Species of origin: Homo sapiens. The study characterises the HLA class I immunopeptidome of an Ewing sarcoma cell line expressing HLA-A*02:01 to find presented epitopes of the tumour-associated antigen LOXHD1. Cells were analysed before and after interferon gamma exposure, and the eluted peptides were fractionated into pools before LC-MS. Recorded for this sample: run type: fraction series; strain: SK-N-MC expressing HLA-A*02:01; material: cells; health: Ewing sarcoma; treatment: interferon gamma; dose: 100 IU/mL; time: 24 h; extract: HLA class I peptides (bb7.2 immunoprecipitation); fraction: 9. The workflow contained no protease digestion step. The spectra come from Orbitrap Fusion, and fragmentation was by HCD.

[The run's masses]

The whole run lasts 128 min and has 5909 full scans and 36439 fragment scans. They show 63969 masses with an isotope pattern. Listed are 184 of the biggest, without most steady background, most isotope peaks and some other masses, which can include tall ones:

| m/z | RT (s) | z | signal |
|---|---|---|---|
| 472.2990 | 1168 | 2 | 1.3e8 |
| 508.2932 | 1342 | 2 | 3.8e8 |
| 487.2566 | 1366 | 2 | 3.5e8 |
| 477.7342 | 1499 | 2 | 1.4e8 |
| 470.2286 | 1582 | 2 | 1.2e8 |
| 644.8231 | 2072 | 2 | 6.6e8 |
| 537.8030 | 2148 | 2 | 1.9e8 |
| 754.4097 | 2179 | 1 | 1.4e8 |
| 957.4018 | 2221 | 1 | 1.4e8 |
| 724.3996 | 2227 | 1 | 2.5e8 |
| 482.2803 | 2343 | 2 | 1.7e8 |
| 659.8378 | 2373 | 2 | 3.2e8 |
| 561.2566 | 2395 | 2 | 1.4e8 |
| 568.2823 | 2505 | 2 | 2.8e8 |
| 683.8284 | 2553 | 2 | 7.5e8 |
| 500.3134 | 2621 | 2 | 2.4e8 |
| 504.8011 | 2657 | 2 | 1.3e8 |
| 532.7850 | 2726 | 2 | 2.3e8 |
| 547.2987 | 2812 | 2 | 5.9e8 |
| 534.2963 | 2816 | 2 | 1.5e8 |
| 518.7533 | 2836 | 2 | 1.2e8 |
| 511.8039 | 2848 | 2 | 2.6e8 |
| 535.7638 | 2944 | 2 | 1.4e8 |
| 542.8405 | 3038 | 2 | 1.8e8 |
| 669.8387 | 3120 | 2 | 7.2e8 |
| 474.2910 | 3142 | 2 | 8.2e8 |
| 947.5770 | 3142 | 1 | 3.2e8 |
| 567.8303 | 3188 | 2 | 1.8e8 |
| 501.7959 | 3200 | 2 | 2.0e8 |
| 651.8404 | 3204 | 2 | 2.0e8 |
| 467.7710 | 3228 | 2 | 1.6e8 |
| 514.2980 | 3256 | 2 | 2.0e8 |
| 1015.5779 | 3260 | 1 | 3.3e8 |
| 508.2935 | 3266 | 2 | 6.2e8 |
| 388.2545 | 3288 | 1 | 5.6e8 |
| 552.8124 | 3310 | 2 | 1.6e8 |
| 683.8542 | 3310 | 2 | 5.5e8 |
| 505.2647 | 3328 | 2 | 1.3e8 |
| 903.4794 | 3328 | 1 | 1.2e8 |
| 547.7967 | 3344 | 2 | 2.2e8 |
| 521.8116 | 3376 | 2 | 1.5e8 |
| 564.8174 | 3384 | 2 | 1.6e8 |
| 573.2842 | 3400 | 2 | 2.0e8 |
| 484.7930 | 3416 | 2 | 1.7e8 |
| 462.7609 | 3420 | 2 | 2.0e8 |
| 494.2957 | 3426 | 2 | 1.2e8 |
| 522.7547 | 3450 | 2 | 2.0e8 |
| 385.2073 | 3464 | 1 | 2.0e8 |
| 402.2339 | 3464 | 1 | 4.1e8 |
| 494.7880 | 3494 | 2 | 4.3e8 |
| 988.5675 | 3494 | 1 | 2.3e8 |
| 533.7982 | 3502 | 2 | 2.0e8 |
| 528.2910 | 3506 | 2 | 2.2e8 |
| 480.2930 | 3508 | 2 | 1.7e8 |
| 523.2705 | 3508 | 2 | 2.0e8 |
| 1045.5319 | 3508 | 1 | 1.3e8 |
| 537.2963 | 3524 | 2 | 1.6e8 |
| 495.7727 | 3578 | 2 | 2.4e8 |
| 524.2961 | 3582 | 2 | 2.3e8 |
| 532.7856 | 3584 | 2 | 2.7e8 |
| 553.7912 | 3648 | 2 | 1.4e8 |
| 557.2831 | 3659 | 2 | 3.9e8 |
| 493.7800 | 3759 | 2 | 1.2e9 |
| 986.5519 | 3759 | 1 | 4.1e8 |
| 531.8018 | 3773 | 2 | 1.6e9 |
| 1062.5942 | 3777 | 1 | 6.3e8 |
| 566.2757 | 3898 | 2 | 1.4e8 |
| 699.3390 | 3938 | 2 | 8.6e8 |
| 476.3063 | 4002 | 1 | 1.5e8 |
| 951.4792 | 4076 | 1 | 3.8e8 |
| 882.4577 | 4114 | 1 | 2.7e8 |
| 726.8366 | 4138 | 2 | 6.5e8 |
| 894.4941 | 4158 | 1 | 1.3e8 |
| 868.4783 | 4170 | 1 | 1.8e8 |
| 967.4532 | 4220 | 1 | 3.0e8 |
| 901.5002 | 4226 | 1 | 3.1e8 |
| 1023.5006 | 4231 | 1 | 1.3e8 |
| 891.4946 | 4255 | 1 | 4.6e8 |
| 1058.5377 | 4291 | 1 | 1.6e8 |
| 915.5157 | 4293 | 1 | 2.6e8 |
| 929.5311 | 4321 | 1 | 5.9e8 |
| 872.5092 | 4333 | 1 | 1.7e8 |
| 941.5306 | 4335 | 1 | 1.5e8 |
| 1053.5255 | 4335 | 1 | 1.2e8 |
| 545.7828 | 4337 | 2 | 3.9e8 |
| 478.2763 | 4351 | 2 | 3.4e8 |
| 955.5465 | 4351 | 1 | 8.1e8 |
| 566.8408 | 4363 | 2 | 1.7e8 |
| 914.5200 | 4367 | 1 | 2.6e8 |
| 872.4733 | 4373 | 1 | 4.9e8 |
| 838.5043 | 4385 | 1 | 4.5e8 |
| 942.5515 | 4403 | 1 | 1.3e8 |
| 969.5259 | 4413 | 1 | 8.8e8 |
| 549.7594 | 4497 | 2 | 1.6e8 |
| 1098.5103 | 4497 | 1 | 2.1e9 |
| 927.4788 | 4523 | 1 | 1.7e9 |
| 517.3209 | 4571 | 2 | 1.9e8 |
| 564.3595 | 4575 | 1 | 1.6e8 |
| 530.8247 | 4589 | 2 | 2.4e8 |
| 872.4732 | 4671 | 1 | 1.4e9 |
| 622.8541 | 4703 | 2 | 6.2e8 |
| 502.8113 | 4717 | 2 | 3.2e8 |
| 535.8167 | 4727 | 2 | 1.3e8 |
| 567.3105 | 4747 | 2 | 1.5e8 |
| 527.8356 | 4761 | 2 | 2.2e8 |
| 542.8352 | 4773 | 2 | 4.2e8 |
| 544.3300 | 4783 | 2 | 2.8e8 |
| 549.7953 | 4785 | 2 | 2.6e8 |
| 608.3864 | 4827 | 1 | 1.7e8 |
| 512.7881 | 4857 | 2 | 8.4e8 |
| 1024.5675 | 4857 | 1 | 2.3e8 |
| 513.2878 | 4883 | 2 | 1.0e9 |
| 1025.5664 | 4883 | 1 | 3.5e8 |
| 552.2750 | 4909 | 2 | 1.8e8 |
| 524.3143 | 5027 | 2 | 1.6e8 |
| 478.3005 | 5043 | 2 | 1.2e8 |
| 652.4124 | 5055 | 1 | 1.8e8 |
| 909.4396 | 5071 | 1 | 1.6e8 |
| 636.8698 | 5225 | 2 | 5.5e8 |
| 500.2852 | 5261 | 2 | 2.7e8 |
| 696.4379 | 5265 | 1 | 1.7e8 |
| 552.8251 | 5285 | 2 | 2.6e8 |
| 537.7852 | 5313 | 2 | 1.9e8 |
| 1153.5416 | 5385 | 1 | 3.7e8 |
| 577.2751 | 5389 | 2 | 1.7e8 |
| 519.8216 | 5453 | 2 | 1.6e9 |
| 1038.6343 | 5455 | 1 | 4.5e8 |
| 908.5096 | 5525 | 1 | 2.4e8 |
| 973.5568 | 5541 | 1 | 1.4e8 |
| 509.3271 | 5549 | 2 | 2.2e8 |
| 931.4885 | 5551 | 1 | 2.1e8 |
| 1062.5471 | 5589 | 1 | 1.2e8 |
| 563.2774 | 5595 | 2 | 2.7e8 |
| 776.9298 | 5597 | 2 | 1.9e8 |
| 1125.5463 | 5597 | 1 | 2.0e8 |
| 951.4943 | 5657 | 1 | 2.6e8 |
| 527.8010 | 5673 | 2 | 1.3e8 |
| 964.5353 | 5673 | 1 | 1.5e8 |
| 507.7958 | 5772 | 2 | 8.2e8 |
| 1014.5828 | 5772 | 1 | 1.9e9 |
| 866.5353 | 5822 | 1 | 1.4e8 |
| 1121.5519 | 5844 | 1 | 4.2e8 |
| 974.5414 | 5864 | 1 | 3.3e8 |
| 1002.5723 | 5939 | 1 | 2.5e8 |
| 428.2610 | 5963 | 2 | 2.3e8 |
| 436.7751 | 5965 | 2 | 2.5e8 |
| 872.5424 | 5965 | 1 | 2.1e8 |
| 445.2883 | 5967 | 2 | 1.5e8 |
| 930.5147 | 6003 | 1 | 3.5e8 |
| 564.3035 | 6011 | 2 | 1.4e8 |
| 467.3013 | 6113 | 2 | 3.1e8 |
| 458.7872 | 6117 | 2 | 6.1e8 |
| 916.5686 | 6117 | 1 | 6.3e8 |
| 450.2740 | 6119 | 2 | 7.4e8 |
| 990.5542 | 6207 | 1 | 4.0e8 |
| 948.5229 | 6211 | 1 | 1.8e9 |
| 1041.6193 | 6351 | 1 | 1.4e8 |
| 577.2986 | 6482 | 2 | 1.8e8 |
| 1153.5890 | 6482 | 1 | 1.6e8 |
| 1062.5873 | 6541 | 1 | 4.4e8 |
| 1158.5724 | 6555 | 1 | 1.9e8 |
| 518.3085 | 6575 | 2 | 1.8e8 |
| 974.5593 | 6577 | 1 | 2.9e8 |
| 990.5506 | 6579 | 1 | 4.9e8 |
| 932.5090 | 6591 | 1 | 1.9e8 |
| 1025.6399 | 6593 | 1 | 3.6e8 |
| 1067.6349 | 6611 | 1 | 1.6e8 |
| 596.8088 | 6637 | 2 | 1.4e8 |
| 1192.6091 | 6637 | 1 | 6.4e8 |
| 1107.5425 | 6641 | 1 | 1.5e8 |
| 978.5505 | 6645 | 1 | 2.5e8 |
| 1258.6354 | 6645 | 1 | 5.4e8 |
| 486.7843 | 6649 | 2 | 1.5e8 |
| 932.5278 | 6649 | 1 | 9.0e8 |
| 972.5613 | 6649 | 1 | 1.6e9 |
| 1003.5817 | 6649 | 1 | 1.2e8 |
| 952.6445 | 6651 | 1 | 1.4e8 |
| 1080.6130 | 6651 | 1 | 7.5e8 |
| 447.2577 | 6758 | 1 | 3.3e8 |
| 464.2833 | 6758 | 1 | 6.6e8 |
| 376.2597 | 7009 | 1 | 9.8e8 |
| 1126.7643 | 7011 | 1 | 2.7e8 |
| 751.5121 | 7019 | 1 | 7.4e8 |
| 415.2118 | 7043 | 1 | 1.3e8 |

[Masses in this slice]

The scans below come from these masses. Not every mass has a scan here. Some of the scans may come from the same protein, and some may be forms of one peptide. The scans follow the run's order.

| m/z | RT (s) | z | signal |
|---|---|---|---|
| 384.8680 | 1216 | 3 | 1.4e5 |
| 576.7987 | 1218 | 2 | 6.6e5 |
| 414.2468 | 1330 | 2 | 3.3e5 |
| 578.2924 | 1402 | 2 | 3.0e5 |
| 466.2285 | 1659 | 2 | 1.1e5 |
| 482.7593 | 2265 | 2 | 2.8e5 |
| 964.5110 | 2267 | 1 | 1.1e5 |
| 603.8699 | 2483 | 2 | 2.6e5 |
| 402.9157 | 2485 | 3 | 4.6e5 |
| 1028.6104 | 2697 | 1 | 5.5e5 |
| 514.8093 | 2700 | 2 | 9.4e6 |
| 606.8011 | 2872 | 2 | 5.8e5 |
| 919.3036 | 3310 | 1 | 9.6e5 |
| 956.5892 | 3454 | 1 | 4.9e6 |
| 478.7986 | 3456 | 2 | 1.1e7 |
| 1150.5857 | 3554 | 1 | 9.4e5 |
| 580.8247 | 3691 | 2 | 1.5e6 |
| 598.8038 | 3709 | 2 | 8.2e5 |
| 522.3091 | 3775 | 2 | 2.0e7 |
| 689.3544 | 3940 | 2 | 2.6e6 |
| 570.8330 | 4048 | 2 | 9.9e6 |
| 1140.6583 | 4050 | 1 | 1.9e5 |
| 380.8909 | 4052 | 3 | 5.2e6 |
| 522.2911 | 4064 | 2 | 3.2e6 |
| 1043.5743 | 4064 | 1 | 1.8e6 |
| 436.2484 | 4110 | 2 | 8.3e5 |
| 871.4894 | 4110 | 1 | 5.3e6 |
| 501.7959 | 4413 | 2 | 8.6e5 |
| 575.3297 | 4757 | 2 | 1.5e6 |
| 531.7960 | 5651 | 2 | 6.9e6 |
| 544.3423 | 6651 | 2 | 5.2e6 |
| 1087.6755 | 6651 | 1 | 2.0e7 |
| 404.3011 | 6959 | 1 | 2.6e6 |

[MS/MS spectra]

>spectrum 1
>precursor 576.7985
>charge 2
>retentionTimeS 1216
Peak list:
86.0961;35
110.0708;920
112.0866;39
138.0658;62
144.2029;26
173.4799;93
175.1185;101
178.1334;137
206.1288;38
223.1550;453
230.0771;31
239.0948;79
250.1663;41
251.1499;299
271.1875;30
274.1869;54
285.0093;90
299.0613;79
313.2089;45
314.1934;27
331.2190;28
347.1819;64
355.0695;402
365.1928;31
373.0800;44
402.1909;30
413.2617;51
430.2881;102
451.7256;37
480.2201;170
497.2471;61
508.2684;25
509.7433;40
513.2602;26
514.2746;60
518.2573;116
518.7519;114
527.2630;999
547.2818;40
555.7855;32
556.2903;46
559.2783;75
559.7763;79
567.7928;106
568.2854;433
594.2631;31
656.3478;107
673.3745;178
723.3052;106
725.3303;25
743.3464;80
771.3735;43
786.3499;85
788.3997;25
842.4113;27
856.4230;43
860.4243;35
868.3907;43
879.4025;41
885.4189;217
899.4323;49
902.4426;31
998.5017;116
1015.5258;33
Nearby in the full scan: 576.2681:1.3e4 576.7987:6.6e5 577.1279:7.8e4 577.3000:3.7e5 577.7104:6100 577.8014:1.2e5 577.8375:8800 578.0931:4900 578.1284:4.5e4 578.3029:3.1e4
Peptide: HLNDNERRV [almost certain]
Source protein: Importin-9 (IPO9, Q96P70)
Marked peaks:
86.0961	imm(L/I)
110.0708	imm(H)
112.0866	imm(R-NH3)
223.1550	a2
230.0771	internal-ND
251.1499	b2
274.1869	y2
313.2089	internal-RR
347.1819	b3-H2O
365.1928	b3
413.2617	y3-NH3
430.2881	y3
451.7256	y7 2+
480.2201	b4
508.2684	y8 2+
509.7433	b8-NH3 2+
518.2573	b8 2+
556.2903	internal-NERR
567.7928	p-H2O 2+
568.2854	p-NH3 2+
594.2631	b5
656.3478	y5-NH3
673.3745	y5
723.3052	b6
771.3735	y6-NH3
788.3997	y6
879.4025	b7
885.4189	y7-NH3
902.4426	y7
998.5017	y8-NH3
1015.5258	y8

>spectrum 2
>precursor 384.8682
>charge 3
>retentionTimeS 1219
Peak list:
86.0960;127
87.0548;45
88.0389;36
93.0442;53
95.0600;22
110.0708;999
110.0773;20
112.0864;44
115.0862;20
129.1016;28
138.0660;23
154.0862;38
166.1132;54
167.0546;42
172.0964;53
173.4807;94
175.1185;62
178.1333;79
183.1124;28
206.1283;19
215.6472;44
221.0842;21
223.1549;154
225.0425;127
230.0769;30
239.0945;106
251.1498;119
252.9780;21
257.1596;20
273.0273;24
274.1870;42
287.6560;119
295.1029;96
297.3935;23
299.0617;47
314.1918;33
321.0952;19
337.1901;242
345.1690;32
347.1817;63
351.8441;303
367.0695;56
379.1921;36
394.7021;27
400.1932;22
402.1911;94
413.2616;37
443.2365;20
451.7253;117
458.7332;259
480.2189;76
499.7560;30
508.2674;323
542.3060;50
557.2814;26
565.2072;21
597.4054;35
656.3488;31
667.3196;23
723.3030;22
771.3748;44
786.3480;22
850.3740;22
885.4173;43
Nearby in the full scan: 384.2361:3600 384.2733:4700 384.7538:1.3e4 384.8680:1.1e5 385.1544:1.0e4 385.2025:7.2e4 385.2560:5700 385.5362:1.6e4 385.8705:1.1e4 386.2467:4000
Same neutral mass as scan 1, at another charge and at about the same time. Recurring here: scan 1's b2, b4, b6, y2, y7 2+ and y8 2+.
Peptide: HLNDNERRV [almost certain]
Source protein: Importin-9 (IPO9, Q96P70)
Marked peaks:
86.0960	imm(L/I)
87.0548	imm(N)
88.0389	imm(D)
110.0708	imm(H)
112.0864	imm(R-NH3)
215.6472	y3 2+
223.1549	a2
230.0769	internal-ND
251.1498	b2
257.1596	y2-NH3
274.1870	y2
337.1901	y5 2+
347.1817	b3-H2O
379.1921	p-NH3 3+
394.7021	y6 2+
400.1932	internal-NER
413.2616	y3-NH3
451.7253	y7 2+
480.2189	b4
499.7560	y8-NH3 2+
508.2674	y8 2+
542.3060	y4-NH3
656.3488	y5-NH3
723.3030	b6
771.3748	y6-NH3
885.4173	y7-NH3

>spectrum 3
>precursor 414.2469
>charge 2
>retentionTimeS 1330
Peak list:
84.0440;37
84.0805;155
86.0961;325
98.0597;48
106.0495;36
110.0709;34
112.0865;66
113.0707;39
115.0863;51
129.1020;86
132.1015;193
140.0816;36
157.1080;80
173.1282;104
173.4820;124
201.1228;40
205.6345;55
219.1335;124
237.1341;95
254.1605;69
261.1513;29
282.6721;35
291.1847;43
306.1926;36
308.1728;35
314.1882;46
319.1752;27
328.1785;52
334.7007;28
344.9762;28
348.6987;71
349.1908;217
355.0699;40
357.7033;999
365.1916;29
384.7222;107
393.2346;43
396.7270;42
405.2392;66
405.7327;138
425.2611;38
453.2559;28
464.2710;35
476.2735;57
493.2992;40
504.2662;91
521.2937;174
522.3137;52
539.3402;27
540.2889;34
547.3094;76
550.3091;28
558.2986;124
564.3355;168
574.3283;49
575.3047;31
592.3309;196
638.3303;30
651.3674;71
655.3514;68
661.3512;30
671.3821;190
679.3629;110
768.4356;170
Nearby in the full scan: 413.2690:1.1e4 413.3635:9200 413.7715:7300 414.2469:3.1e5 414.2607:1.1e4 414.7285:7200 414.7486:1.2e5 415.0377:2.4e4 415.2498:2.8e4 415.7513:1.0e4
Peptide: not identified

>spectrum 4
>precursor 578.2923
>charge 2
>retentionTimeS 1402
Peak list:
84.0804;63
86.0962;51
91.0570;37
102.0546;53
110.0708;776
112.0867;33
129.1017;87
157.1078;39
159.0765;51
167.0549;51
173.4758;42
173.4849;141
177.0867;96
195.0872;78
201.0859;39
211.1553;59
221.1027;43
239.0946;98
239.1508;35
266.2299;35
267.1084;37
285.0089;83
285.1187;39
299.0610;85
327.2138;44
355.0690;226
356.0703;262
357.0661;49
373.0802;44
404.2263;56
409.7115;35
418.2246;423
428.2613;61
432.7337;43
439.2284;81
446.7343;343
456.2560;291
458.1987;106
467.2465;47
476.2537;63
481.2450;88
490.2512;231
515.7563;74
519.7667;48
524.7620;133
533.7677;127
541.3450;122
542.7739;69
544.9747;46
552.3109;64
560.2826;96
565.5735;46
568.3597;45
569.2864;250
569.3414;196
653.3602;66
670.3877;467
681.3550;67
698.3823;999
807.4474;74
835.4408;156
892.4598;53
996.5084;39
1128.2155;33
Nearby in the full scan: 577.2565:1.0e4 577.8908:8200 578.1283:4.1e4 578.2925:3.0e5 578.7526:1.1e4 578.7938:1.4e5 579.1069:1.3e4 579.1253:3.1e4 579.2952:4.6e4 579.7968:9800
Peptide: RVAELEHGSSA [almost certain]
Source protein: Neuronal pentraxin receptor (NPTXR, O95502)
Marked peaks:
86.0962	imm(L/I)
102.0546	imm(E)
110.0708	imm(H)
112.0867	imm(R-NH3)
159.0765	y2-H2O
177.0867	y2
195.0872	internal-HG
201.0859	internal-AE
239.1508	b2-NH3
267.1084	internal-EH
285.1187	y6-H2O 2+
327.2138	b3
409.7115	b7-NH3 2+
418.2246	b7 2+
428.2613	a4
439.2284	b4-NH3
446.7343	b8 2+
456.2560	b4
458.1987	y5
481.2450	b9-H2O 2+
490.2512	b9 2+
524.7620	b10-H2O 2+
533.7677	b10 2+
541.3450	a5
552.3109	b5-NH3
569.2864	p-H2O 2+
569.3414	b5
670.3877	a6
681.3550	b6-NH3
698.3823	b6
807.4474	a7
835.4408	b7
892.4598	b8

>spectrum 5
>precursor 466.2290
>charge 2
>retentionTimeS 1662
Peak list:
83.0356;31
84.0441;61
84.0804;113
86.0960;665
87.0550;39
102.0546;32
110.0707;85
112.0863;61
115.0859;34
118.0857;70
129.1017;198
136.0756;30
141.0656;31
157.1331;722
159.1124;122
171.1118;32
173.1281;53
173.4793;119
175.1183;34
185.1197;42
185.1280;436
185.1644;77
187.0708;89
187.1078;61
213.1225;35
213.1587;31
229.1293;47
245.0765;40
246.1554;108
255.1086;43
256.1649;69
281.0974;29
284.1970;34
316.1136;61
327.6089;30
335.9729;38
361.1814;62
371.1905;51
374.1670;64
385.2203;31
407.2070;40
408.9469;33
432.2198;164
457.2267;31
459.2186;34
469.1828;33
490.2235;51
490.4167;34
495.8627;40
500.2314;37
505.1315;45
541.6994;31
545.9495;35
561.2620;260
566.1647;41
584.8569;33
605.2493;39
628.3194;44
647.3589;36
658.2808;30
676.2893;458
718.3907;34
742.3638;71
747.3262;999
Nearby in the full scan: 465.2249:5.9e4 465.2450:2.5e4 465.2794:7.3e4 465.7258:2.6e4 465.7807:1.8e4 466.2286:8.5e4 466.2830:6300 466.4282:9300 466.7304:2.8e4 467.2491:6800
Peptide: ALADEADRA [almost certain]
Source protein: Melanoma-associated antigen F1 (MAGEF1, Q9HAY2)
Marked peaks:
84.0441	imm(E-H2O)
86.0960	imm(L/I)
102.0546	imm(E)
112.0863	imm(R-NH3)
157.1331	a2
185.1280	b2
187.0708	internal-AD
229.1293	y2-NH3
245.0765	internal-DE
246.1554	y2
256.1649	b3
316.1136	internal-ADE
361.1814	y3
371.1905	b4
374.1670	y7 2+
432.2198	y4
457.2267	p-H2O 2+
500.2314	b5
561.2620	y5
658.2808	y6-H2O
676.2893	y6
747.3262	y7

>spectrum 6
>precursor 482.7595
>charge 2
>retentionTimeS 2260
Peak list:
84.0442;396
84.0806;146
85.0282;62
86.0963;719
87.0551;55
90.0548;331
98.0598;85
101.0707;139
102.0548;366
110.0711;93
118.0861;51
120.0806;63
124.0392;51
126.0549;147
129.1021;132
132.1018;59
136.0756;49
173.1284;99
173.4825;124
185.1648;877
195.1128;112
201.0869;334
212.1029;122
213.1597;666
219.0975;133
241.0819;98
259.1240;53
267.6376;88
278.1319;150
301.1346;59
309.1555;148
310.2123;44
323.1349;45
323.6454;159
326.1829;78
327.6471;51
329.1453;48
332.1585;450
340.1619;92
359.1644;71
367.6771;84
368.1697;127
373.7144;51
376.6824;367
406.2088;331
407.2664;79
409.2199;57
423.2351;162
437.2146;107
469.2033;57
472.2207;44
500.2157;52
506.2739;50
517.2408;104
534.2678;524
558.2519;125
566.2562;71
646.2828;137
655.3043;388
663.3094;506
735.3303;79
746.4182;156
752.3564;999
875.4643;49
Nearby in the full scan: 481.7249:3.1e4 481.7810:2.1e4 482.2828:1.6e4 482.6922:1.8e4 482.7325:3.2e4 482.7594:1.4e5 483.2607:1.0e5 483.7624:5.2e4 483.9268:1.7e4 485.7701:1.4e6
Peptide: LVPPPNQEA [almost certain]
Source protein: Plectin (PLEC, Q15149)
Marked peaks:
84.0442	imm(E-H2O)
86.0963	imm(L/I)
87.0551	imm(N)
90.0548	y1
101.0707	imm(Q)
102.0548	imm(E)
185.1648	a2
195.1128	internal-PP
201.0869	y2-H2O
212.1029	internal-PN
213.1597	b2
219.0975	y2
309.1555	internal-PPN
310.2123	b3
329.1453	y3-H2O
340.1619	internal-PNQ
406.2088	internal-PPPN
407.2664	b4
437.2146	internal-PPNQ
469.2033	internal-PNQE
534.2678	internal-PPPNQ
558.2519	y5
566.2562	internal-PPNQE
655.3043	y6
663.3094	internal-PPPNQE
735.3303	y7-NH3
746.4182	b7
752.3564	y7
875.4643	b8

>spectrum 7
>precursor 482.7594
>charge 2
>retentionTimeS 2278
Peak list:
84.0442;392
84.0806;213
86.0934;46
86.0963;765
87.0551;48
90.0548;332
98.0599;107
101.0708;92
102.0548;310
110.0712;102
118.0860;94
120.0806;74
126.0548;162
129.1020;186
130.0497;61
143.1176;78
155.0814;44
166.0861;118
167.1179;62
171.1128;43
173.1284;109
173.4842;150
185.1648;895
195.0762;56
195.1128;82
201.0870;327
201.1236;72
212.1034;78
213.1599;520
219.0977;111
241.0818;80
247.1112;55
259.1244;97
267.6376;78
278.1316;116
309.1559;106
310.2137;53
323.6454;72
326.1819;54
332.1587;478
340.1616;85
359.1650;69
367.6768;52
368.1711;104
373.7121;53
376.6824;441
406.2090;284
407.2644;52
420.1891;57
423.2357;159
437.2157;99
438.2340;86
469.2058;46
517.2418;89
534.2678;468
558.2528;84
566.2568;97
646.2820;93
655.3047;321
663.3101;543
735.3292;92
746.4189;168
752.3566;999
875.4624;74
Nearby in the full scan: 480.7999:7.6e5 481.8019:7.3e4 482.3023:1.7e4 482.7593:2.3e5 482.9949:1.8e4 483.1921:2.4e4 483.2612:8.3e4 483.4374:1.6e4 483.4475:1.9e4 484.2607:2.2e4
The same precursor as scan 6 and at about the same time. Shared peaks include that scan's b4, b7, b8, y1, y2, y5, y6 and y7.
Peptide: LVPPPNQEA [almost certain]
Source protein: Plectin (PLEC, Q15149)
Marked peaks:
84.0442	imm(E-H2O)
86.0963	imm(L/I)
87.0551	imm(N)
90.0548	y1
101.0708	imm(Q)
102.0548	imm(E)
167.1179	internal-PP-CO
185.1648	a2
195.1128	internal-PP
201.0870	y2-H2O
212.1034	internal-PN
213.1599	b2
219.0977	y2
309.1559	internal-PPN
310.2137	b3
340.1616	internal-PNQ
406.2090	internal-PPPN
407.2644	b4
437.2157	internal-PPNQ
469.2058	internal-PNQE
534.2678	internal-PPPNQ
558.2528	y5
566.2568	internal-PPNQE
655.3047	y6
663.3101	internal-PPPNQE
735.3292	y7-NH3
746.4189	b7
752.3566	y7
875.4624	b8

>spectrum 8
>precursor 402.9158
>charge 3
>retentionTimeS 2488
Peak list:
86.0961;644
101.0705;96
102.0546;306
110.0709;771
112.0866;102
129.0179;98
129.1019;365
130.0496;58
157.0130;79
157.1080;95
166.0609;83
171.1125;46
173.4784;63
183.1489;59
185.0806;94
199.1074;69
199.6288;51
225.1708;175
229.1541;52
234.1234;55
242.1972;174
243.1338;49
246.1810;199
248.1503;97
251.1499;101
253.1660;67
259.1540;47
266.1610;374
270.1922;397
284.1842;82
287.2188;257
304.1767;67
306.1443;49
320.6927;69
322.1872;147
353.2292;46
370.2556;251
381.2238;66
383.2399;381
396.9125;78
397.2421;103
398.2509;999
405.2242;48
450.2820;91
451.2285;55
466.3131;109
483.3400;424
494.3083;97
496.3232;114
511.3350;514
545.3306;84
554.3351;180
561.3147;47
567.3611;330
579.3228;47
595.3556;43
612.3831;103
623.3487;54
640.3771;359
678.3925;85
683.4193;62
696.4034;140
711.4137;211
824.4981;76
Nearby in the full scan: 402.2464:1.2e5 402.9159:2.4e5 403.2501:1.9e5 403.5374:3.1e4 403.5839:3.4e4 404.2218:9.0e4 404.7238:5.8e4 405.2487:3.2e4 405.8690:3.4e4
Peptide: RLQLEAIHKV [almost certain]
Source protein: General transcription factor 3C polypeptide 2 (GTF3C2, Q8WUA4)
Marked peaks:
86.0961	imm(L/I)
101.0705	imm(Q)
102.0546	imm(E)
110.0709	imm(H)
112.0866	imm(R-NH3)
199.6288	b3 2+
229.1541	y2-NH3
242.1972	a2
243.1338	internal-LE
246.1810	y2
251.1499	internal-IH
253.1660	b2-NH3
266.1610	internal-HK
270.1922	b2
284.1842	y5 2+
320.6927	b5 2+
322.1872	internal-AIH
370.2556	a3
381.2238	b3-NH3
383.2399	y3
396.9125	p-H2O 3+
397.2421	p-NH3 3+
398.2509	b3
450.2820	internal-AIHK
451.2285	internal-EAIH
483.3400	a4
494.3083	b4-NH3
496.3232	y4
511.3350	b4
545.3306	b9 2+
567.3611	y5
612.3831	a5
623.3487	b5-NH3
640.3771	b5
678.3925	y6-H2O
683.4193	a6
696.4034	y6
711.4137	b6
824.4981	b7

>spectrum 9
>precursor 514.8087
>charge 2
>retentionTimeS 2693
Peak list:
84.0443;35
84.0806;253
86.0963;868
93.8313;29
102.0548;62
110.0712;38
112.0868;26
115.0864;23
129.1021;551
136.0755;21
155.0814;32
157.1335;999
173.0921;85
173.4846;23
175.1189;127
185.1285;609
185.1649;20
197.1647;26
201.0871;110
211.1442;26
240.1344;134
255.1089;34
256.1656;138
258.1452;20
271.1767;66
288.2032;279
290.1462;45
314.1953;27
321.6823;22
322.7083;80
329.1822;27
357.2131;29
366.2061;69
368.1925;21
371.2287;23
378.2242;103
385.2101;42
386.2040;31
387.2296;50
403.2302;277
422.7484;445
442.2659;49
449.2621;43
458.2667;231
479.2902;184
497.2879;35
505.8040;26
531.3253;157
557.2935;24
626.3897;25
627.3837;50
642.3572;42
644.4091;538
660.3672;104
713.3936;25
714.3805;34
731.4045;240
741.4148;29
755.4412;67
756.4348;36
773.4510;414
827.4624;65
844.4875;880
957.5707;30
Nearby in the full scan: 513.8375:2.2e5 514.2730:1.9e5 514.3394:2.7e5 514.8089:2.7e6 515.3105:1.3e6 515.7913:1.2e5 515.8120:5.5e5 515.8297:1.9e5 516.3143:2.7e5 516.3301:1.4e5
Peptide: ALAEKLDRL [highly likely]
Source protein: Protein KRBA1 (KRBA1, A5PL33)
Marked peaks:
84.0443	imm(E-H2O)
84.0806	imm(K-NH3)
86.0963	imm(L/I)
102.0548	imm(E)
112.0868	imm(R-NH3)
157.1335	a2
173.0921	internal-AE-CO
185.1285	b2
201.0871	internal-AE
240.1344	internal-EK-H2O
256.1656	b3
258.1452	internal-EK
271.1767	y2-NH3
288.2032	y2
314.1953	y5-NH3 2+
322.7083	y5 2+
329.1822	internal-AEK
357.2131	a4
371.2287	internal-EKL
378.2242	y6-H2O 2+
385.2101	b4
386.2040	y3-NH3
387.2296	y6 2+
403.2302	y3
422.7484	y7 2+
442.2659	internal-LAEK
449.2621	b8 2+
479.2902	y8 2+
505.8040	p-H2O 2+
626.3897	b6
627.3837	y5-NH3
644.4091	y5
741.4148	b7
755.4412	y6-H2O
773.4510	y6
827.4624	y7-NH3
844.4875	y7
957.5707	y8

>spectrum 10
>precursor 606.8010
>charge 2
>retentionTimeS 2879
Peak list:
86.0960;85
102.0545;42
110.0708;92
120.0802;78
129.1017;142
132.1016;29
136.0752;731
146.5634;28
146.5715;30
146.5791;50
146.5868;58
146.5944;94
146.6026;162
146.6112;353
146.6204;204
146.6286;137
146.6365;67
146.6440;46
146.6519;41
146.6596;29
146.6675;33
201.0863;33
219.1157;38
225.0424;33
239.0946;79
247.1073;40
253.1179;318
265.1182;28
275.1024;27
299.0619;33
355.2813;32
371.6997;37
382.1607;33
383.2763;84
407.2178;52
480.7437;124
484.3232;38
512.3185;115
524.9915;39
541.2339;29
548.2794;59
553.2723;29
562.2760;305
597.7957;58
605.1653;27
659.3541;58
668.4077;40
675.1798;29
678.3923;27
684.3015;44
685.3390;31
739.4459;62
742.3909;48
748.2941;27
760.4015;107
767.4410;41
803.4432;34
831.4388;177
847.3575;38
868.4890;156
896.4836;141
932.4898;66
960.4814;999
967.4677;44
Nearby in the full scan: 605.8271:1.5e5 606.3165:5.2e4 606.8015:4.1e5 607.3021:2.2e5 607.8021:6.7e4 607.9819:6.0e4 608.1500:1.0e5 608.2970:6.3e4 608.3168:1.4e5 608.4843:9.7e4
Peptide: RLIEM(ox)TAEYA [almost certain]
Source protein: Complex I assembly factor ACAD9, mitochondrial (ACAD9, Q9H845)
Marked peaks:
86.0960	imm(L/I)
102.0545	imm(E)
136.0752	imm(Y)
201.0863	internal-AE
253.1179	y2
355.2813	a3
371.6997	b6-H2O 2+
382.1607	y3
383.2763	b3
407.2178	b7-H2O 2+
480.7437	b8 2+
484.3232	a4
512.3185	b4
553.2723	b9-H2O 2+
562.2760	b9 2+
597.7957	p-H2O 2+
659.3541	b5
742.3909	b6-H2O
760.4015	b6
767.4410	b7-CH4SO
803.4432	a7
831.4388	b7
896.4836	b8-CH4SO
932.4898	a8
960.4814	b8

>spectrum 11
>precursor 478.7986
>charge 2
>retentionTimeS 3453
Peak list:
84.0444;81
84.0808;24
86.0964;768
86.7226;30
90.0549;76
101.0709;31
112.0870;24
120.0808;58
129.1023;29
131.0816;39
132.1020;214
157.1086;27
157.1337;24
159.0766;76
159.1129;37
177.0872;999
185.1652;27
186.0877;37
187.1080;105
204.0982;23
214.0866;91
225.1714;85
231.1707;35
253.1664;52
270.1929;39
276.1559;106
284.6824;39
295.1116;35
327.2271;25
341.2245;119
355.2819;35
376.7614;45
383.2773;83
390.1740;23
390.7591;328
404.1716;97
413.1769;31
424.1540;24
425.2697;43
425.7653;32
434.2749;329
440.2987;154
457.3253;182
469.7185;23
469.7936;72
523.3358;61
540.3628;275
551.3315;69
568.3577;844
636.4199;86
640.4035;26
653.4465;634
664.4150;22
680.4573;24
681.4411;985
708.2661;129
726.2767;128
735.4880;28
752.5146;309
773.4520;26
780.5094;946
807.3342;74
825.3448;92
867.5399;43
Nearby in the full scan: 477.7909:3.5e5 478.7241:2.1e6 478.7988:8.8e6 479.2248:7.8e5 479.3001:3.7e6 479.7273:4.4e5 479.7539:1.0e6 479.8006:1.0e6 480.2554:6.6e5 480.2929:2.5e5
Peptide: NLIRAIVSA [highly likely]; NLRIAIVSA [less likely]
The order of two neighbouring residues is in doubt.
Source protein: Maestro heat-like repeat-containing protein family member 2A (MROH2A, A6NES4)
Marked peaks (first sequence):
86.0964	imm(L/I)
90.0549	y1
112.0870	imm(R-NH3)
159.0766	y2-H2O
159.1129	internal-VS-CO
177.0872	y2
187.1080	internal-VS
270.1929	internal-IR
276.1559	y3
284.6824	b5 2+
383.2773	internal-LIR
390.7591	b7 2+
425.2697	b8-H2O 2+
425.7653	b8-NH3 2+
434.2749	b8 2+
440.2987	internal-RAIV
469.7936	p-H2O 2+
540.3628	a5
551.3315	b5-NH3
568.3577	b5
653.4465	a6
664.4150	b6-NH3
681.4411	b6
752.5146	a7
780.5094	b7
867.5399	b8

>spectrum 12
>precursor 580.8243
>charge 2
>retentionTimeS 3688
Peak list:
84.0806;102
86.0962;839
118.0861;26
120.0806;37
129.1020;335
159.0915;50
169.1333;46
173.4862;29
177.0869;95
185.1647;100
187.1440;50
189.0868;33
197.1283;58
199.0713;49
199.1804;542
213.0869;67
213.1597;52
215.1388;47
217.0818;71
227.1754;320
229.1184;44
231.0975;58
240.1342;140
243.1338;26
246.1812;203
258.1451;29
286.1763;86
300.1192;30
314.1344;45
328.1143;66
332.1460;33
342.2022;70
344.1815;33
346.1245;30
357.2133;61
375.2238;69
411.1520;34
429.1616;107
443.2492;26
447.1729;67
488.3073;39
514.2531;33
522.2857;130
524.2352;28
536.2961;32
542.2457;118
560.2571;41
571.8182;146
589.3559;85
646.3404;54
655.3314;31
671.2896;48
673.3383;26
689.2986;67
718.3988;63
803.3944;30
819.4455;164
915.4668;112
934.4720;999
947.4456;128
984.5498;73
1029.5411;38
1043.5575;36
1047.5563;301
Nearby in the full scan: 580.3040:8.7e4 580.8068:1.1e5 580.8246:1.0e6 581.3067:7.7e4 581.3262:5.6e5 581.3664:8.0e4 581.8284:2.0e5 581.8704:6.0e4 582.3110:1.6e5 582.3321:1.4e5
Peptide: ILDTETLEKV [almost certain]
Source protein: Plectin (PLEC, Q15149)
Marked peaks:
84.0806	imm(K-NH3)
86.0962	imm(L/I)
118.0861	y1
187.1440	internal-TL-CO
189.0868	internal-DT-CO
197.1283	internal-TL-H2O
199.0713	internal-DT-H2O
199.1804	a2
213.0869	internal-TE-H2O
215.1388	internal-TL
217.0818	internal-DT
227.1754	b2
229.1184	internal-LD
231.0975	internal-TE
240.1342	internal-EK-H2O
243.1338	internal-LE
246.1812	y2
258.1451	internal-EK
286.1763	y5-H2O 2+
314.1344	internal-TET-H2O
328.1143	internal-DTE-H2O
332.1460	internal-TET
342.2022	b3
344.1815	internal-ETL
346.1245	internal-DTE
357.2133	y3-H2O
375.2238	y3
443.2492	b4
447.1729	internal-DTET
488.3073	y4
522.2857	b9 2+
571.8182	p-H2O 2+
589.3559	y5
655.3314	b6-H2O
673.3383	b6
718.3988	y6
819.4455	y7
915.4668	b8
934.4720	y8
1029.5411	y9-H2O
1043.5575	b9
1047.5563	y9

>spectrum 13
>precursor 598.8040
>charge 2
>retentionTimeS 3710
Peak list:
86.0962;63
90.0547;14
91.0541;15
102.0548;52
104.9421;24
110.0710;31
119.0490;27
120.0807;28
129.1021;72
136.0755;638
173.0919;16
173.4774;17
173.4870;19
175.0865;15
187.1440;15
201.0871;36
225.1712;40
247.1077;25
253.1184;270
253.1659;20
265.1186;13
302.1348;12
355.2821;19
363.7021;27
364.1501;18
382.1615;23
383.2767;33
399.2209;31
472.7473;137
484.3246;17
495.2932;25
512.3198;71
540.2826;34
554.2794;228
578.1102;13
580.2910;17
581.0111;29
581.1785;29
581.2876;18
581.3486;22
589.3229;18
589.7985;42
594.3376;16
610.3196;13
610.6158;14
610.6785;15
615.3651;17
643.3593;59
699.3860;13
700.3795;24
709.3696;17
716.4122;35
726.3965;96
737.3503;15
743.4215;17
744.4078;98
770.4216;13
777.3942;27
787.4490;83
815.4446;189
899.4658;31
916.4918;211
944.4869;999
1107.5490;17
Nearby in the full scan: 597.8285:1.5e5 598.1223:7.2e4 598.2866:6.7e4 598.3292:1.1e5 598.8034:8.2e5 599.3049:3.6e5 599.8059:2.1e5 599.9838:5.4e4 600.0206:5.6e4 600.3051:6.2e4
Relative to scan 10, the neutral mass is about 15.99 Da lighter. Recurring here: scan 10's b3, b4, y2 and y3. Shifted by that mass, divided by the ion's charge: that scan's b5 to 643.3593, b6 to 744.4078, b7 to 815.4446, b8 to 944.4869, b8 2+ to 472.7473.
Peptide: RLIEMTAEYA [almost certain]
Source protein: Complex I assembly factor ACAD9, mitochondrial (ACAD9, Q9H845)
Marked peaks:
86.0962	imm(L/I)
90.0547	y1
102.0548	imm(E)
136.0755	imm(Y)
173.0919	internal-TA
201.0871	internal-AE
253.1184	y2
253.1659	b2-NH3
302.1348	internal-TAE
355.2821	a3
363.7021	b6-H2O 2+
364.1501	y3-H2O
382.1615	y3
383.2767	b3
399.2209	b7-H2O 2+
472.7473	b8 2+
484.3246	a4
495.2932	b4-NH3
512.3198	b4
554.2794	b9 2+
589.7985	p-H2O 2+
615.3651	a5
643.3593	b5
716.4122	a6
726.3965	b6-H2O
744.4078	b6
787.4490	a7
815.4446	b7
916.4918	a8
944.4869	b8
1107.5490	b9

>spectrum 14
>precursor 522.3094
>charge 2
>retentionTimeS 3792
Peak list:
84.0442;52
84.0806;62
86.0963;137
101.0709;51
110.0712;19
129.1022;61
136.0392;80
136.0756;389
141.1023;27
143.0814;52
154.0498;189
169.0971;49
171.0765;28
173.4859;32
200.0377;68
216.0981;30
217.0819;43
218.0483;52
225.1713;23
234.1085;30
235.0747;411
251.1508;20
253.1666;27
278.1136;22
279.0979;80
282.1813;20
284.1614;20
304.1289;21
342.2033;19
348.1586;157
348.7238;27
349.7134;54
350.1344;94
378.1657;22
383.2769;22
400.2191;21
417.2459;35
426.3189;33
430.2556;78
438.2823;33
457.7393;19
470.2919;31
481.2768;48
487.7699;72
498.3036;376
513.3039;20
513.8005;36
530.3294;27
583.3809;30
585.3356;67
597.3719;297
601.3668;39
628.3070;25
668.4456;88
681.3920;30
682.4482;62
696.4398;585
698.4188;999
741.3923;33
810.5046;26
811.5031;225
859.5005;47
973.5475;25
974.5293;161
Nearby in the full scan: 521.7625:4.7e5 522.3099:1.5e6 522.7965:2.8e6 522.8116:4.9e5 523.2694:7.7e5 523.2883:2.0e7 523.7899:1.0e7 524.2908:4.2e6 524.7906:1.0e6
Peptide: KLLDLVQQS [more likely than not]
Source protein: NHP2-like protein 1 (SNU13, P55769), if the peptide is right
Marked peaks:
84.0442	imm(Q-NH3)
84.0806	imm(K-NH3)
86.0963	imm(L/I)
101.0709	imm(Q)
216.0981	y2-H2O
217.0819	y2-NH3
234.1085	y2
470.2919	b4
513.3039	p-H2O 2+
513.8005	p-NH3 2+
583.3809	b5
682.4482	b6
810.5046	b7
Probable co-eluting peptide: SM(ox)IPALREL [z=2] - b2 235.0747, b3 348.1586, y3 417.2459, y4 530.3294, y5 601.3668, y6 698.4188, y7 811.5031

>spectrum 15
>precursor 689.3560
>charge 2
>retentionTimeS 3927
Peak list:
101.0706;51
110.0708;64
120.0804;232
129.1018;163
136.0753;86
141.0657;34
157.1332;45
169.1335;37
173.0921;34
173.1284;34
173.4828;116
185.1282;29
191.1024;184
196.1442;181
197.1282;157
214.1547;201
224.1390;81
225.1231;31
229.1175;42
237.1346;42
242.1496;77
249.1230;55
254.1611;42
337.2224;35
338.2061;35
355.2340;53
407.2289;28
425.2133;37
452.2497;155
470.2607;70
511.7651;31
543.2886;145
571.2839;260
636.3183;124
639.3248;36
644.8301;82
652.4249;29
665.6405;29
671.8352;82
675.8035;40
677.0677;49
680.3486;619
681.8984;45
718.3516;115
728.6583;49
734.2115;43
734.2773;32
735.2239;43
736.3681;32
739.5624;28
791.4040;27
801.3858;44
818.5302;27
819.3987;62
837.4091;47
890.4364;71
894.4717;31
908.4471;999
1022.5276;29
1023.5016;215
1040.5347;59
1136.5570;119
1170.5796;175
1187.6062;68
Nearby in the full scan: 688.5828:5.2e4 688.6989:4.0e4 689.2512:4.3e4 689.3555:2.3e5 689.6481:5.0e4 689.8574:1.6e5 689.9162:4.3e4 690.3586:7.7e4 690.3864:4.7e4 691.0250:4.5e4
Peptide: QLLDPRTSEFTA [almost certain]
Source protein: Importin-9 (IPO9, Q96P70)
Marked peaks:
101.0706	a1
120.0804	imm(F)
173.0921	y2-H2O
191.1024	y2
214.1547	a2
224.1390	b2-H2O
225.1231	b2-NH3
229.1175	internal-LD
242.1496	b2
249.1230	internal-FT
254.1611	internal-PR
337.2224	b3-H2O
338.2061	b3-NH3
355.2340	b3
452.2497	b4-H2O
470.2607	b4
511.7651	b9-H2O 2+
571.2839	internal-PRTSE
636.3183	b11-NH3 2+
644.8301	b11 2+
680.3486	p-H2O 2+
718.3516	internal-PRTSEF
890.4364	y8-H2O
894.4717	b8-NH3
908.4471	y8
1022.5276	b9-H2O
1023.5016	b9-NH3
1040.5347	b9
1136.5570	y10
1170.5796	b10-NH3
1187.6062	b10

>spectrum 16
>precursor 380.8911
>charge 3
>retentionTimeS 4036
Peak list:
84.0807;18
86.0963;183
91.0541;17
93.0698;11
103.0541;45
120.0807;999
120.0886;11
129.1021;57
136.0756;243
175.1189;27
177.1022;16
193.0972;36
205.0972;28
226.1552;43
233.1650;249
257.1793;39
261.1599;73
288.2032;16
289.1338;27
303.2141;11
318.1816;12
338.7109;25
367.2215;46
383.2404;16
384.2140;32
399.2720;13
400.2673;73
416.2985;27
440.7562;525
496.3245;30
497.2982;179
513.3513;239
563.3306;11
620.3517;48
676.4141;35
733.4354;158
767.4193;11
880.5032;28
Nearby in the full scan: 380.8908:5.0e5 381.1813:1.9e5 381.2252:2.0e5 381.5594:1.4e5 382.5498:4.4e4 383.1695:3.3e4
Peptide: FLFGYPKRL [almost certain]
Source protein: Melanoma-associated antigen F1 (MAGEF1, Q9HAY2)
Marked peaks:
84.0807	imm(K-NH3)
86.0963	imm(L/I)
120.0807	imm(F)
136.0756	imm(Y)
177.1022	internal-FG-CO
205.0972	internal-FG
226.1552	internal-PK
233.1650	a2
257.1793	y4 2+
261.1599	b2
288.2032	y2
318.1816	internal-LFG
338.7109	y5 2+
367.2215	y6 2+
399.2720	y3-NH3
416.2985	y3
440.7562	y7 2+
496.3245	y4-NH3
497.2982	y8 2+
513.3513	y4
676.4141	y5
733.4354	y6
880.5032	y7

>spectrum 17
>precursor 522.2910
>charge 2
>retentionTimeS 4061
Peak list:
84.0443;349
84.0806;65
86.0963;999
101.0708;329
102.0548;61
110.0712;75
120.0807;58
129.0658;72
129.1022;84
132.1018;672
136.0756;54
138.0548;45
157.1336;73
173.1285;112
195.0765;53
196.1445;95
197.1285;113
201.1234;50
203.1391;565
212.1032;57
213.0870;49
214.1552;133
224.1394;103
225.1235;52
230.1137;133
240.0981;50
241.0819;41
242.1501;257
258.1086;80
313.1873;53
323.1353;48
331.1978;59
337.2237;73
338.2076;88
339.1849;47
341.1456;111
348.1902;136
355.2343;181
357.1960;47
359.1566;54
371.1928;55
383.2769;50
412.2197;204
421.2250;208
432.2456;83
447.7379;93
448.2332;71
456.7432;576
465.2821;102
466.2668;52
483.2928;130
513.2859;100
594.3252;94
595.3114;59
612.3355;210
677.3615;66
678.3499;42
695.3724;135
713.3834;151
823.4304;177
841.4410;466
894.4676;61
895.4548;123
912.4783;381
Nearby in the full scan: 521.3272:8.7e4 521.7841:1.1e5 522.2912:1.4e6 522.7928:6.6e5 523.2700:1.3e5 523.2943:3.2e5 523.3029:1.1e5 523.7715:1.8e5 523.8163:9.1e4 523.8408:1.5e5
Peptide: QLLQETQAL [almost certain]
Source protein: Plectin (PLEC, Q15149)
Marked peaks:
84.0443	imm(E-H2O)
86.0963	imm(L/I)
101.0708	a1
102.0548	imm(E)
132.1018	y1
203.1391	y2
212.1032	internal-TQ-H2O
214.1552	a2
224.1394	b2-H2O
225.1235	b2-NH3
230.1137	internal-TQ
240.0981	internal-QE-H2O
242.1501	b2
258.1086	internal-QE
313.1873	y3-H2O
331.1978	y3
337.2237	b3-H2O
338.2076	b3-NH3
341.1456	internal-QET-H2O
355.2343	b3
359.1566	internal-QET
371.1928	internal-LQE
432.2456	y4
465.2821	b4-H2O
466.2668	b4-NH3
483.2928	b4
513.2859	p-H2O 2+
594.3252	b5-H2O
595.3114	b5-NH3
612.3355	b5
695.3724	b6-H2O
713.3834	b6
823.4304	b7-H2O
841.4410	b7
894.4676	b8-H2O
895.4548	b8-NH3
912.4783	b8

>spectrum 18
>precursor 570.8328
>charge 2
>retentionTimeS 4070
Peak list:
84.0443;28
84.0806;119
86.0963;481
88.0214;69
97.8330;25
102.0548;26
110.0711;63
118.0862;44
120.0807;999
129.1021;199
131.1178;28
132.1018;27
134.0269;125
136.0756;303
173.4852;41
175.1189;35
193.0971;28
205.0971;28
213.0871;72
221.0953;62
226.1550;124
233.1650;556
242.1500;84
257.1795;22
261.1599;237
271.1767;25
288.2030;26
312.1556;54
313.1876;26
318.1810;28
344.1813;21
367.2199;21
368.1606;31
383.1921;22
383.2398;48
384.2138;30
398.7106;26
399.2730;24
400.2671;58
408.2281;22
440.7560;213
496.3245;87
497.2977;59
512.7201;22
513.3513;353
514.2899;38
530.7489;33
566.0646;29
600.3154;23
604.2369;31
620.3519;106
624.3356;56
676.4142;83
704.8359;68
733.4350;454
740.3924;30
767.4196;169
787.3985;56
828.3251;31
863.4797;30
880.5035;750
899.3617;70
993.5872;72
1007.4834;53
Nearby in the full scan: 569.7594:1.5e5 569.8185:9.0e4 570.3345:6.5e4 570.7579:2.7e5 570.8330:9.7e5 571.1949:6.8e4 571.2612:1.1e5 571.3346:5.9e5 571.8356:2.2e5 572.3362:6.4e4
The same neutral mass as scan 16, at another charge. Shared peaks include that scan's y4, y4 2+, y5, y6, y6 2+, y7, y7 2+ and y8 2+.
Peptide: FLFGYPKRL [almost certain]
Source protein: Melanoma-associated antigen F1 (MAGEF1, Q9HAY2)
Marked peaks:
84.0806	imm(K-NH3)
86.0963	imm(L/I)
120.0807	imm(F)
132.1018	y1
136.0756	imm(Y)
205.0971	internal-FG
226.1550	internal-PK
233.1650	a2
257.1795	y4 2+
261.1599	b2
271.1767	y2-NH3
288.2030	y2
318.1810	internal-LFG
367.2199	y6 2+
368.1606	internal-FGY
399.2730	y3-NH3
408.2281	b3
440.7560	y7 2+
496.3245	y4-NH3
497.2977	y8 2+
513.3513	y4
676.4142	y5
733.4350	y6
863.4797	y7-NH3
880.5035	y7
993.5872	y8

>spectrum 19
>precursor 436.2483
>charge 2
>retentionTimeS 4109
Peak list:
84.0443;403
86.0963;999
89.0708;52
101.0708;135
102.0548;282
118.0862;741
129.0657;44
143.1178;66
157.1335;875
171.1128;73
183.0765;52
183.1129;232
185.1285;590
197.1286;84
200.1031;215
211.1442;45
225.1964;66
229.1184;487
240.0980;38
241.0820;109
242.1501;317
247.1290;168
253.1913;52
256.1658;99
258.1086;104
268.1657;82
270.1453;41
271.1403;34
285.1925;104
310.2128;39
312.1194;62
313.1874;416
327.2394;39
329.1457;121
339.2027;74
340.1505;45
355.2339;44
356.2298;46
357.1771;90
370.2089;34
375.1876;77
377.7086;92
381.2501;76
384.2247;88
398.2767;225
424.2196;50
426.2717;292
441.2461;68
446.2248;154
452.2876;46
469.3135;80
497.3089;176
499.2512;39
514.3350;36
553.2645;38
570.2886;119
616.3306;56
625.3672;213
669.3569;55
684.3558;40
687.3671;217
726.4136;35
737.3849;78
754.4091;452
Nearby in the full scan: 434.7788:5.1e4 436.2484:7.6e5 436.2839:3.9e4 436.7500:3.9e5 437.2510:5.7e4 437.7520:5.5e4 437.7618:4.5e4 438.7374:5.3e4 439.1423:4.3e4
Peptide: ALAGLAQEV [almost certain]
Source protein: Protein KRBA1 (KRBA1, A5PL33)
Marked peaks:
84.0443	imm(E-H2O)
86.0963	imm(L/I)
101.0708	imm(Q)
102.0548	imm(E)
118.0862	y1
129.0657	internal-AG
143.1178	internal-GL-CO
157.1335	a2
171.1128	internal-GL
185.1285	b2
200.1031	internal-AQ
229.1184	y2-H2O
240.0980	internal-QE-H2O
242.1501	internal-LAG
247.1290	y2
256.1658	b3
258.1086	internal-QE
285.1925	a4
313.1874	b4
329.1457	internal-AQE
355.2339	internal-LAGL
357.1771	y3-H2O
370.2089	internal-GLAQ
375.1876	y3
398.2767	a5
426.2717	b5
446.2248	y4
469.3135	a6
497.3089	b6
616.3306	y6
625.3672	b7
669.3569	y7-H2O
687.3671	y7
726.4136	a8
737.3849	b8-NH3
754.4091	b8

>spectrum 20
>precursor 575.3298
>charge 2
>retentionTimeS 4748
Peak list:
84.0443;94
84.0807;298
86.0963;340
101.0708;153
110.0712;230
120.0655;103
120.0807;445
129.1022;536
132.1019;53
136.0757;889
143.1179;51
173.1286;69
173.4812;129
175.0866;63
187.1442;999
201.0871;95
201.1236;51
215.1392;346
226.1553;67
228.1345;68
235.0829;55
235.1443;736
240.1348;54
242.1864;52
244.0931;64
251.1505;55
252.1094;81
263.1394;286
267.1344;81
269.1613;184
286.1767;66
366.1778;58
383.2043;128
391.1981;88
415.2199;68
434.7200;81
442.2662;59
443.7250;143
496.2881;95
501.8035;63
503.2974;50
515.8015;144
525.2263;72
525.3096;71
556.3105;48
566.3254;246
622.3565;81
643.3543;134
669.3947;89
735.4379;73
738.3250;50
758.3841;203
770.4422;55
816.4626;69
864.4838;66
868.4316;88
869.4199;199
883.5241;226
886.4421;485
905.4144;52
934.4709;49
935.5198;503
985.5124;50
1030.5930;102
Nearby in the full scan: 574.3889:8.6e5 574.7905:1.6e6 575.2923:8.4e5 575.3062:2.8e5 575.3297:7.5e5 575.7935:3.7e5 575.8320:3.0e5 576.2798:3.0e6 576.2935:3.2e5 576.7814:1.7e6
Peptide: TIAEIKNLFT [almost certain]
Source protein: Very-long-chain enoyl-CoA reductase (TECR, Q9NZ01)
Marked peaks:
84.0443	imm(E-H2O)
84.0807	imm(K-NH3)
86.0963	imm(L/I)
120.0655	y1
120.0807	imm(F)
187.1442	a2
215.1392	b2
267.1344	y2
286.1767	b3
415.2199	b4
442.2662	b8 2+
503.2974	internal-KNLF
515.8015	b9 2+
566.3254	p-H2O 2+
622.3565	y5
735.4379	y6
770.4422	b7
864.4838	y7
883.5241	b8
935.5198	y8
1030.5930	b9
Probable co-eluting peptide: YVQDFLNHL [z=2] - y1 132.1019, b2 263.1394, y2 269.1613, y3 383.2043, b3 391.1981, y4 496.2881, y5 643.3543, y6 758.3841, y7 886.4421, y8 985.5124

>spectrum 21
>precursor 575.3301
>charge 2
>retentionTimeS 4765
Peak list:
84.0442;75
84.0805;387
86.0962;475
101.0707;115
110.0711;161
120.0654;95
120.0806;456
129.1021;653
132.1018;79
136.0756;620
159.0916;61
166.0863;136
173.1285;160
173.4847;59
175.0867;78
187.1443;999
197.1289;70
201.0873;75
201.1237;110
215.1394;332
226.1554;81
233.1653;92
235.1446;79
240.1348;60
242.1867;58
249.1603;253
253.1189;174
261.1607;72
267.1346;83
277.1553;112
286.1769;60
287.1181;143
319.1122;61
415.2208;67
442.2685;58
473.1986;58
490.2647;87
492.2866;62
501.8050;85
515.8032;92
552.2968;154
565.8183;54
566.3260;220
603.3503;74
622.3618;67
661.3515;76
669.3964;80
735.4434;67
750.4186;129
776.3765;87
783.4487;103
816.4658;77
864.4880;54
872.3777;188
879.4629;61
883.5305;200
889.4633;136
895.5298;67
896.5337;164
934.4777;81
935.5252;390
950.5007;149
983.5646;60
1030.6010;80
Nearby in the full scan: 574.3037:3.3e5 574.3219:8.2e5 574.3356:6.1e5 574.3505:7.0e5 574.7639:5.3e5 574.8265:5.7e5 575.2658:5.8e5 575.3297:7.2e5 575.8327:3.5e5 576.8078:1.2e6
Same precursor as scan 20 and at about the same time. The peaks in common include scan 20's b9, b9 2+, y1, y2, y5, y6, y7 and y8.
Peptide: TIAEIKNLFT [almost certain]
Source protein: Very-long-chain enoyl-CoA reductase (TECR, Q9NZ01)
Marked peaks:
84.0442	imm(E-H2O)
84.0805	imm(K-NH3)
86.0962	imm(L/I)
120.0654	y1
120.0806	imm(F)
187.1443	a2
197.1289	b2-H2O
215.1394	b2
267.1346	y2
286.1769	b3
415.2208	b4
442.2685	b8 2+
515.8032	b9 2+
566.3260	p-H2O 2+
622.3618	y5
735.4434	y6
864.4880	y7
883.5305	b8
935.5252	y8
1030.6010	b9
Probable co-eluting peptide: SLAEFISERV [z=2] - b2 201.1237, y4 490.2647, y5 603.3503, y6 750.4186, y7 879.4629, y8 950.5007

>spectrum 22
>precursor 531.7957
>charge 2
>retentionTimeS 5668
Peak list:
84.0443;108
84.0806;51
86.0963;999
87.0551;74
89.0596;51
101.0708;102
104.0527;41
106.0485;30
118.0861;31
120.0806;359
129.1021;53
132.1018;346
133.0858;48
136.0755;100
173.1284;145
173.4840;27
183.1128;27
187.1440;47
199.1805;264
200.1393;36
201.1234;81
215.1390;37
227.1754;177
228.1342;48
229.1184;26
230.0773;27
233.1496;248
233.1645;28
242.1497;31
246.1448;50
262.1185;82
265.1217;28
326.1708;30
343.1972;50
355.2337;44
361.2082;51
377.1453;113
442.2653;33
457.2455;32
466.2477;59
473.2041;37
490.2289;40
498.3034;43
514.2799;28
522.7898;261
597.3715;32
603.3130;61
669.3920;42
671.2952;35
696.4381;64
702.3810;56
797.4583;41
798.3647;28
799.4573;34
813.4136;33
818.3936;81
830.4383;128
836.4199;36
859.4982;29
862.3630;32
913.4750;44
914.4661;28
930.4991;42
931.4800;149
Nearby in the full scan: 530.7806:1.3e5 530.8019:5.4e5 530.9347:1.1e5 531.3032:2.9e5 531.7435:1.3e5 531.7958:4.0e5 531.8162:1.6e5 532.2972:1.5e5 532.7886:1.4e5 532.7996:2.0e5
Peptide: LLFNDVQTL [almost certain]
Source protein: Plectin (PLEC, Q15149)
Marked peaks:
84.0443	imm(Q-NH3)
86.0963	imm(L/I)
87.0551	imm(N)
101.0708	imm(Q)
120.0806	imm(F)
132.1018	y1
199.1805	a2
200.1393	internal-VQ-CO
215.1390	y2-H2O
227.1754	b2
228.1342	internal-VQ
230.0773	internal-ND
233.1496	y2
262.1185	internal-FN
343.1972	y3-H2O
361.2082	y3
377.1453	internal-FND
442.2653	y4-H2O
490.2289	internal-LFND
522.7898	p-H2O 2+
603.3130	b5
702.3810	b6
813.4136	b7-NH3
830.4383	b7
836.4199	y7
913.4750	b8-H2O
914.4661	b8-NH3
931.4800	b8

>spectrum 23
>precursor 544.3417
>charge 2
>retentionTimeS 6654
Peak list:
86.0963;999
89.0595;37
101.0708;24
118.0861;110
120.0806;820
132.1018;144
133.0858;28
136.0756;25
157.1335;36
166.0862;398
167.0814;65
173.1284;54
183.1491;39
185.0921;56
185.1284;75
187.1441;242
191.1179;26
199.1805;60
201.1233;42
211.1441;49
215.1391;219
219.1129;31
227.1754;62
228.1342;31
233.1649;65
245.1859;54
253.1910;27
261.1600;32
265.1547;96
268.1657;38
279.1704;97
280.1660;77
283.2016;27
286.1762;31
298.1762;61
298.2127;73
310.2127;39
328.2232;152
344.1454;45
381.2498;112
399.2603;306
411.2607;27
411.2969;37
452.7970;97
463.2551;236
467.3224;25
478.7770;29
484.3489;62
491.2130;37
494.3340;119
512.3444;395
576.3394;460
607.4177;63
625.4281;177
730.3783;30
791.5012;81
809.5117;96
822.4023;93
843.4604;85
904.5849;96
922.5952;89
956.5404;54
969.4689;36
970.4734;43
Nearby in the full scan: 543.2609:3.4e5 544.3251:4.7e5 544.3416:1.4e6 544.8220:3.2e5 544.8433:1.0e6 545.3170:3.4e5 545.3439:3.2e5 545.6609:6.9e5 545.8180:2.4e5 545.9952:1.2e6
Peptide: TLIAILPSIF [almost certain]
Source protein: Dolichyl pyrophosphate Glc1Man9GlcNAc2 alpha-1,3-glucosyltransferase (ALG8, Q9BVK2)
Marked peaks:
86.0963	imm(L/I)
120.0806	imm(F)
157.1335	internal-IA-CO
166.0862	y1
167.0814	internal-PS-H2O
173.1284	internal-SI-CO
183.1491	internal-LP-CO
185.0921	internal-PS
185.1284	internal-IA
187.1441	a2
199.1805	internal-LI-CO
201.1233	internal-SI
211.1441	internal-LP
215.1391	b2
227.1754	internal-LI
261.1600	y2-H2O
279.1704	y2
280.1660	internal-LPS-H2O
298.1762	internal-LPS
298.2127	internal-LIA
310.2127	b3-H2O
328.2232	b3
381.2498	b4-H2O
399.2603	b4
411.2607	internal-ILPS
411.2969	internal-LIAI
463.2551	y4
484.3489	a5
494.3340	b5-H2O
512.3444	b5
576.3394	y5
607.4177	b6-H2O
625.4281	b6
791.5012	b8-H2O
809.5117	b8
904.5849	b9-H2O
922.5952	b9

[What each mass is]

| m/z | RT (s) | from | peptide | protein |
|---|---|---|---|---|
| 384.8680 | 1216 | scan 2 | HLNDNERRV | IPO9 |
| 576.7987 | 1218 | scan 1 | HLNDNERRV | IPO9 |
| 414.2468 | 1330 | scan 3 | unassigned | - |
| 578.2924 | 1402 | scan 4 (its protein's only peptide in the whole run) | RVAELEHGSSA | NPTXR (rests on one peptide) |
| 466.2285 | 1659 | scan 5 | ALADEADRA | MAGEF1 |
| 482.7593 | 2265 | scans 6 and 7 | LVPPPNQEA | PLEC |
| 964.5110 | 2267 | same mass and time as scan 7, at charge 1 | LVPPPNQEA | PLEC |
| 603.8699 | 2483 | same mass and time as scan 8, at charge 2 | RLQLEAIHKV | GTF3C2 |
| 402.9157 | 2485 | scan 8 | RLQLEAIHKV | GTF3C2 |
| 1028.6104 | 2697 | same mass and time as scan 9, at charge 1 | ALAEKLDRL | KRBA1 |
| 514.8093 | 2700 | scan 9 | ALAEKLDRL | KRBA1 |
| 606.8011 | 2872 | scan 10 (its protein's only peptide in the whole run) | RLIEM(ox)TAEYA | ACAD9 (rests on one peptide) |
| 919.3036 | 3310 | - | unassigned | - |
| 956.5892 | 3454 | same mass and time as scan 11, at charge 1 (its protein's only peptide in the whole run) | NLIRAIVSA | MROH2A (rests on one peptide) |
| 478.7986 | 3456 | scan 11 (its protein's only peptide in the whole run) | NLIRAIVSA | MROH2A (rests on one peptide) |
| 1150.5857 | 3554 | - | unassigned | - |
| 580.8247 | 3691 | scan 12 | ILDTETLEKV | PLEC |
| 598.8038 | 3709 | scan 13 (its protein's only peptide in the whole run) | RLIEMTAEYA | ACAD9 (rests on one peptide) |
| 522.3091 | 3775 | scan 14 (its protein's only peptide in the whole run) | KLLDLVQQS (uncertain) | SNU13, if the peptide is right (rests on one peptide) |
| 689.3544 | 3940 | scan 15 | QLLDPRTSEFTA | IPO9 |
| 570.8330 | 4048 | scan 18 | FLFGYPKRL | MAGEF1 |
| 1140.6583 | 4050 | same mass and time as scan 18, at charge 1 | FLFGYPKRL | MAGEF1 |
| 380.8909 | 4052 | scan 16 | FLFGYPKRL | MAGEF1 |
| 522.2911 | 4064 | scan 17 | QLLQETQAL | PLEC |
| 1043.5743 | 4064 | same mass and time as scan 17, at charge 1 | QLLQETQAL | PLEC |
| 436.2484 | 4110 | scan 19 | ALAGLAQEV | KRBA1 |
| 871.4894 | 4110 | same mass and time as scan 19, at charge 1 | ALAGLAQEV | KRBA1 |
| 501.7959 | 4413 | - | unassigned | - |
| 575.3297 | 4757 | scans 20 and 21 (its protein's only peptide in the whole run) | TIAEIKNLFT | TECR (rests on one peptide) |
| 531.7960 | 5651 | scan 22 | LLFNDVQTL | PLEC |
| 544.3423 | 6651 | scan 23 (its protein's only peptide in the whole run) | TLIAILPSIF | ALG8 (rests on one peptide) |
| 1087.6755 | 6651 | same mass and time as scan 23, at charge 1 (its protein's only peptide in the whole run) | TLIAILPSIF | ALG8 (rests on one peptide) |
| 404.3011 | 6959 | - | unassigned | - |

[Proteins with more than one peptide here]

- Scans 1, 2 and 15: 2 peptides of Importin-9 (IPO9, Q96P70). These scans cover residues 749-760 and 1027-1035 of its 1041 residues.
- Scans 5, 16 and 18: 2 peptides of Melanoma-associated antigen F1 (MAGEF1, Q9HAY2). These scans cover residues 205-213 and 276-284 of its 307 residues.
- Scans 6, 7, 12, 17 and 22: 4 peptides of Plectin (PLEC, Q15149). These scans cover residues 588-596, 994-1002, 2620-2628 and 4420-4429 of its 4684 residues.
- Scans 9 and 19: 2 peptides of Protein KRBA1 (KRBA1, A5PL33). These scans cover residues 809-817 and 820-828 of its 1030 residues.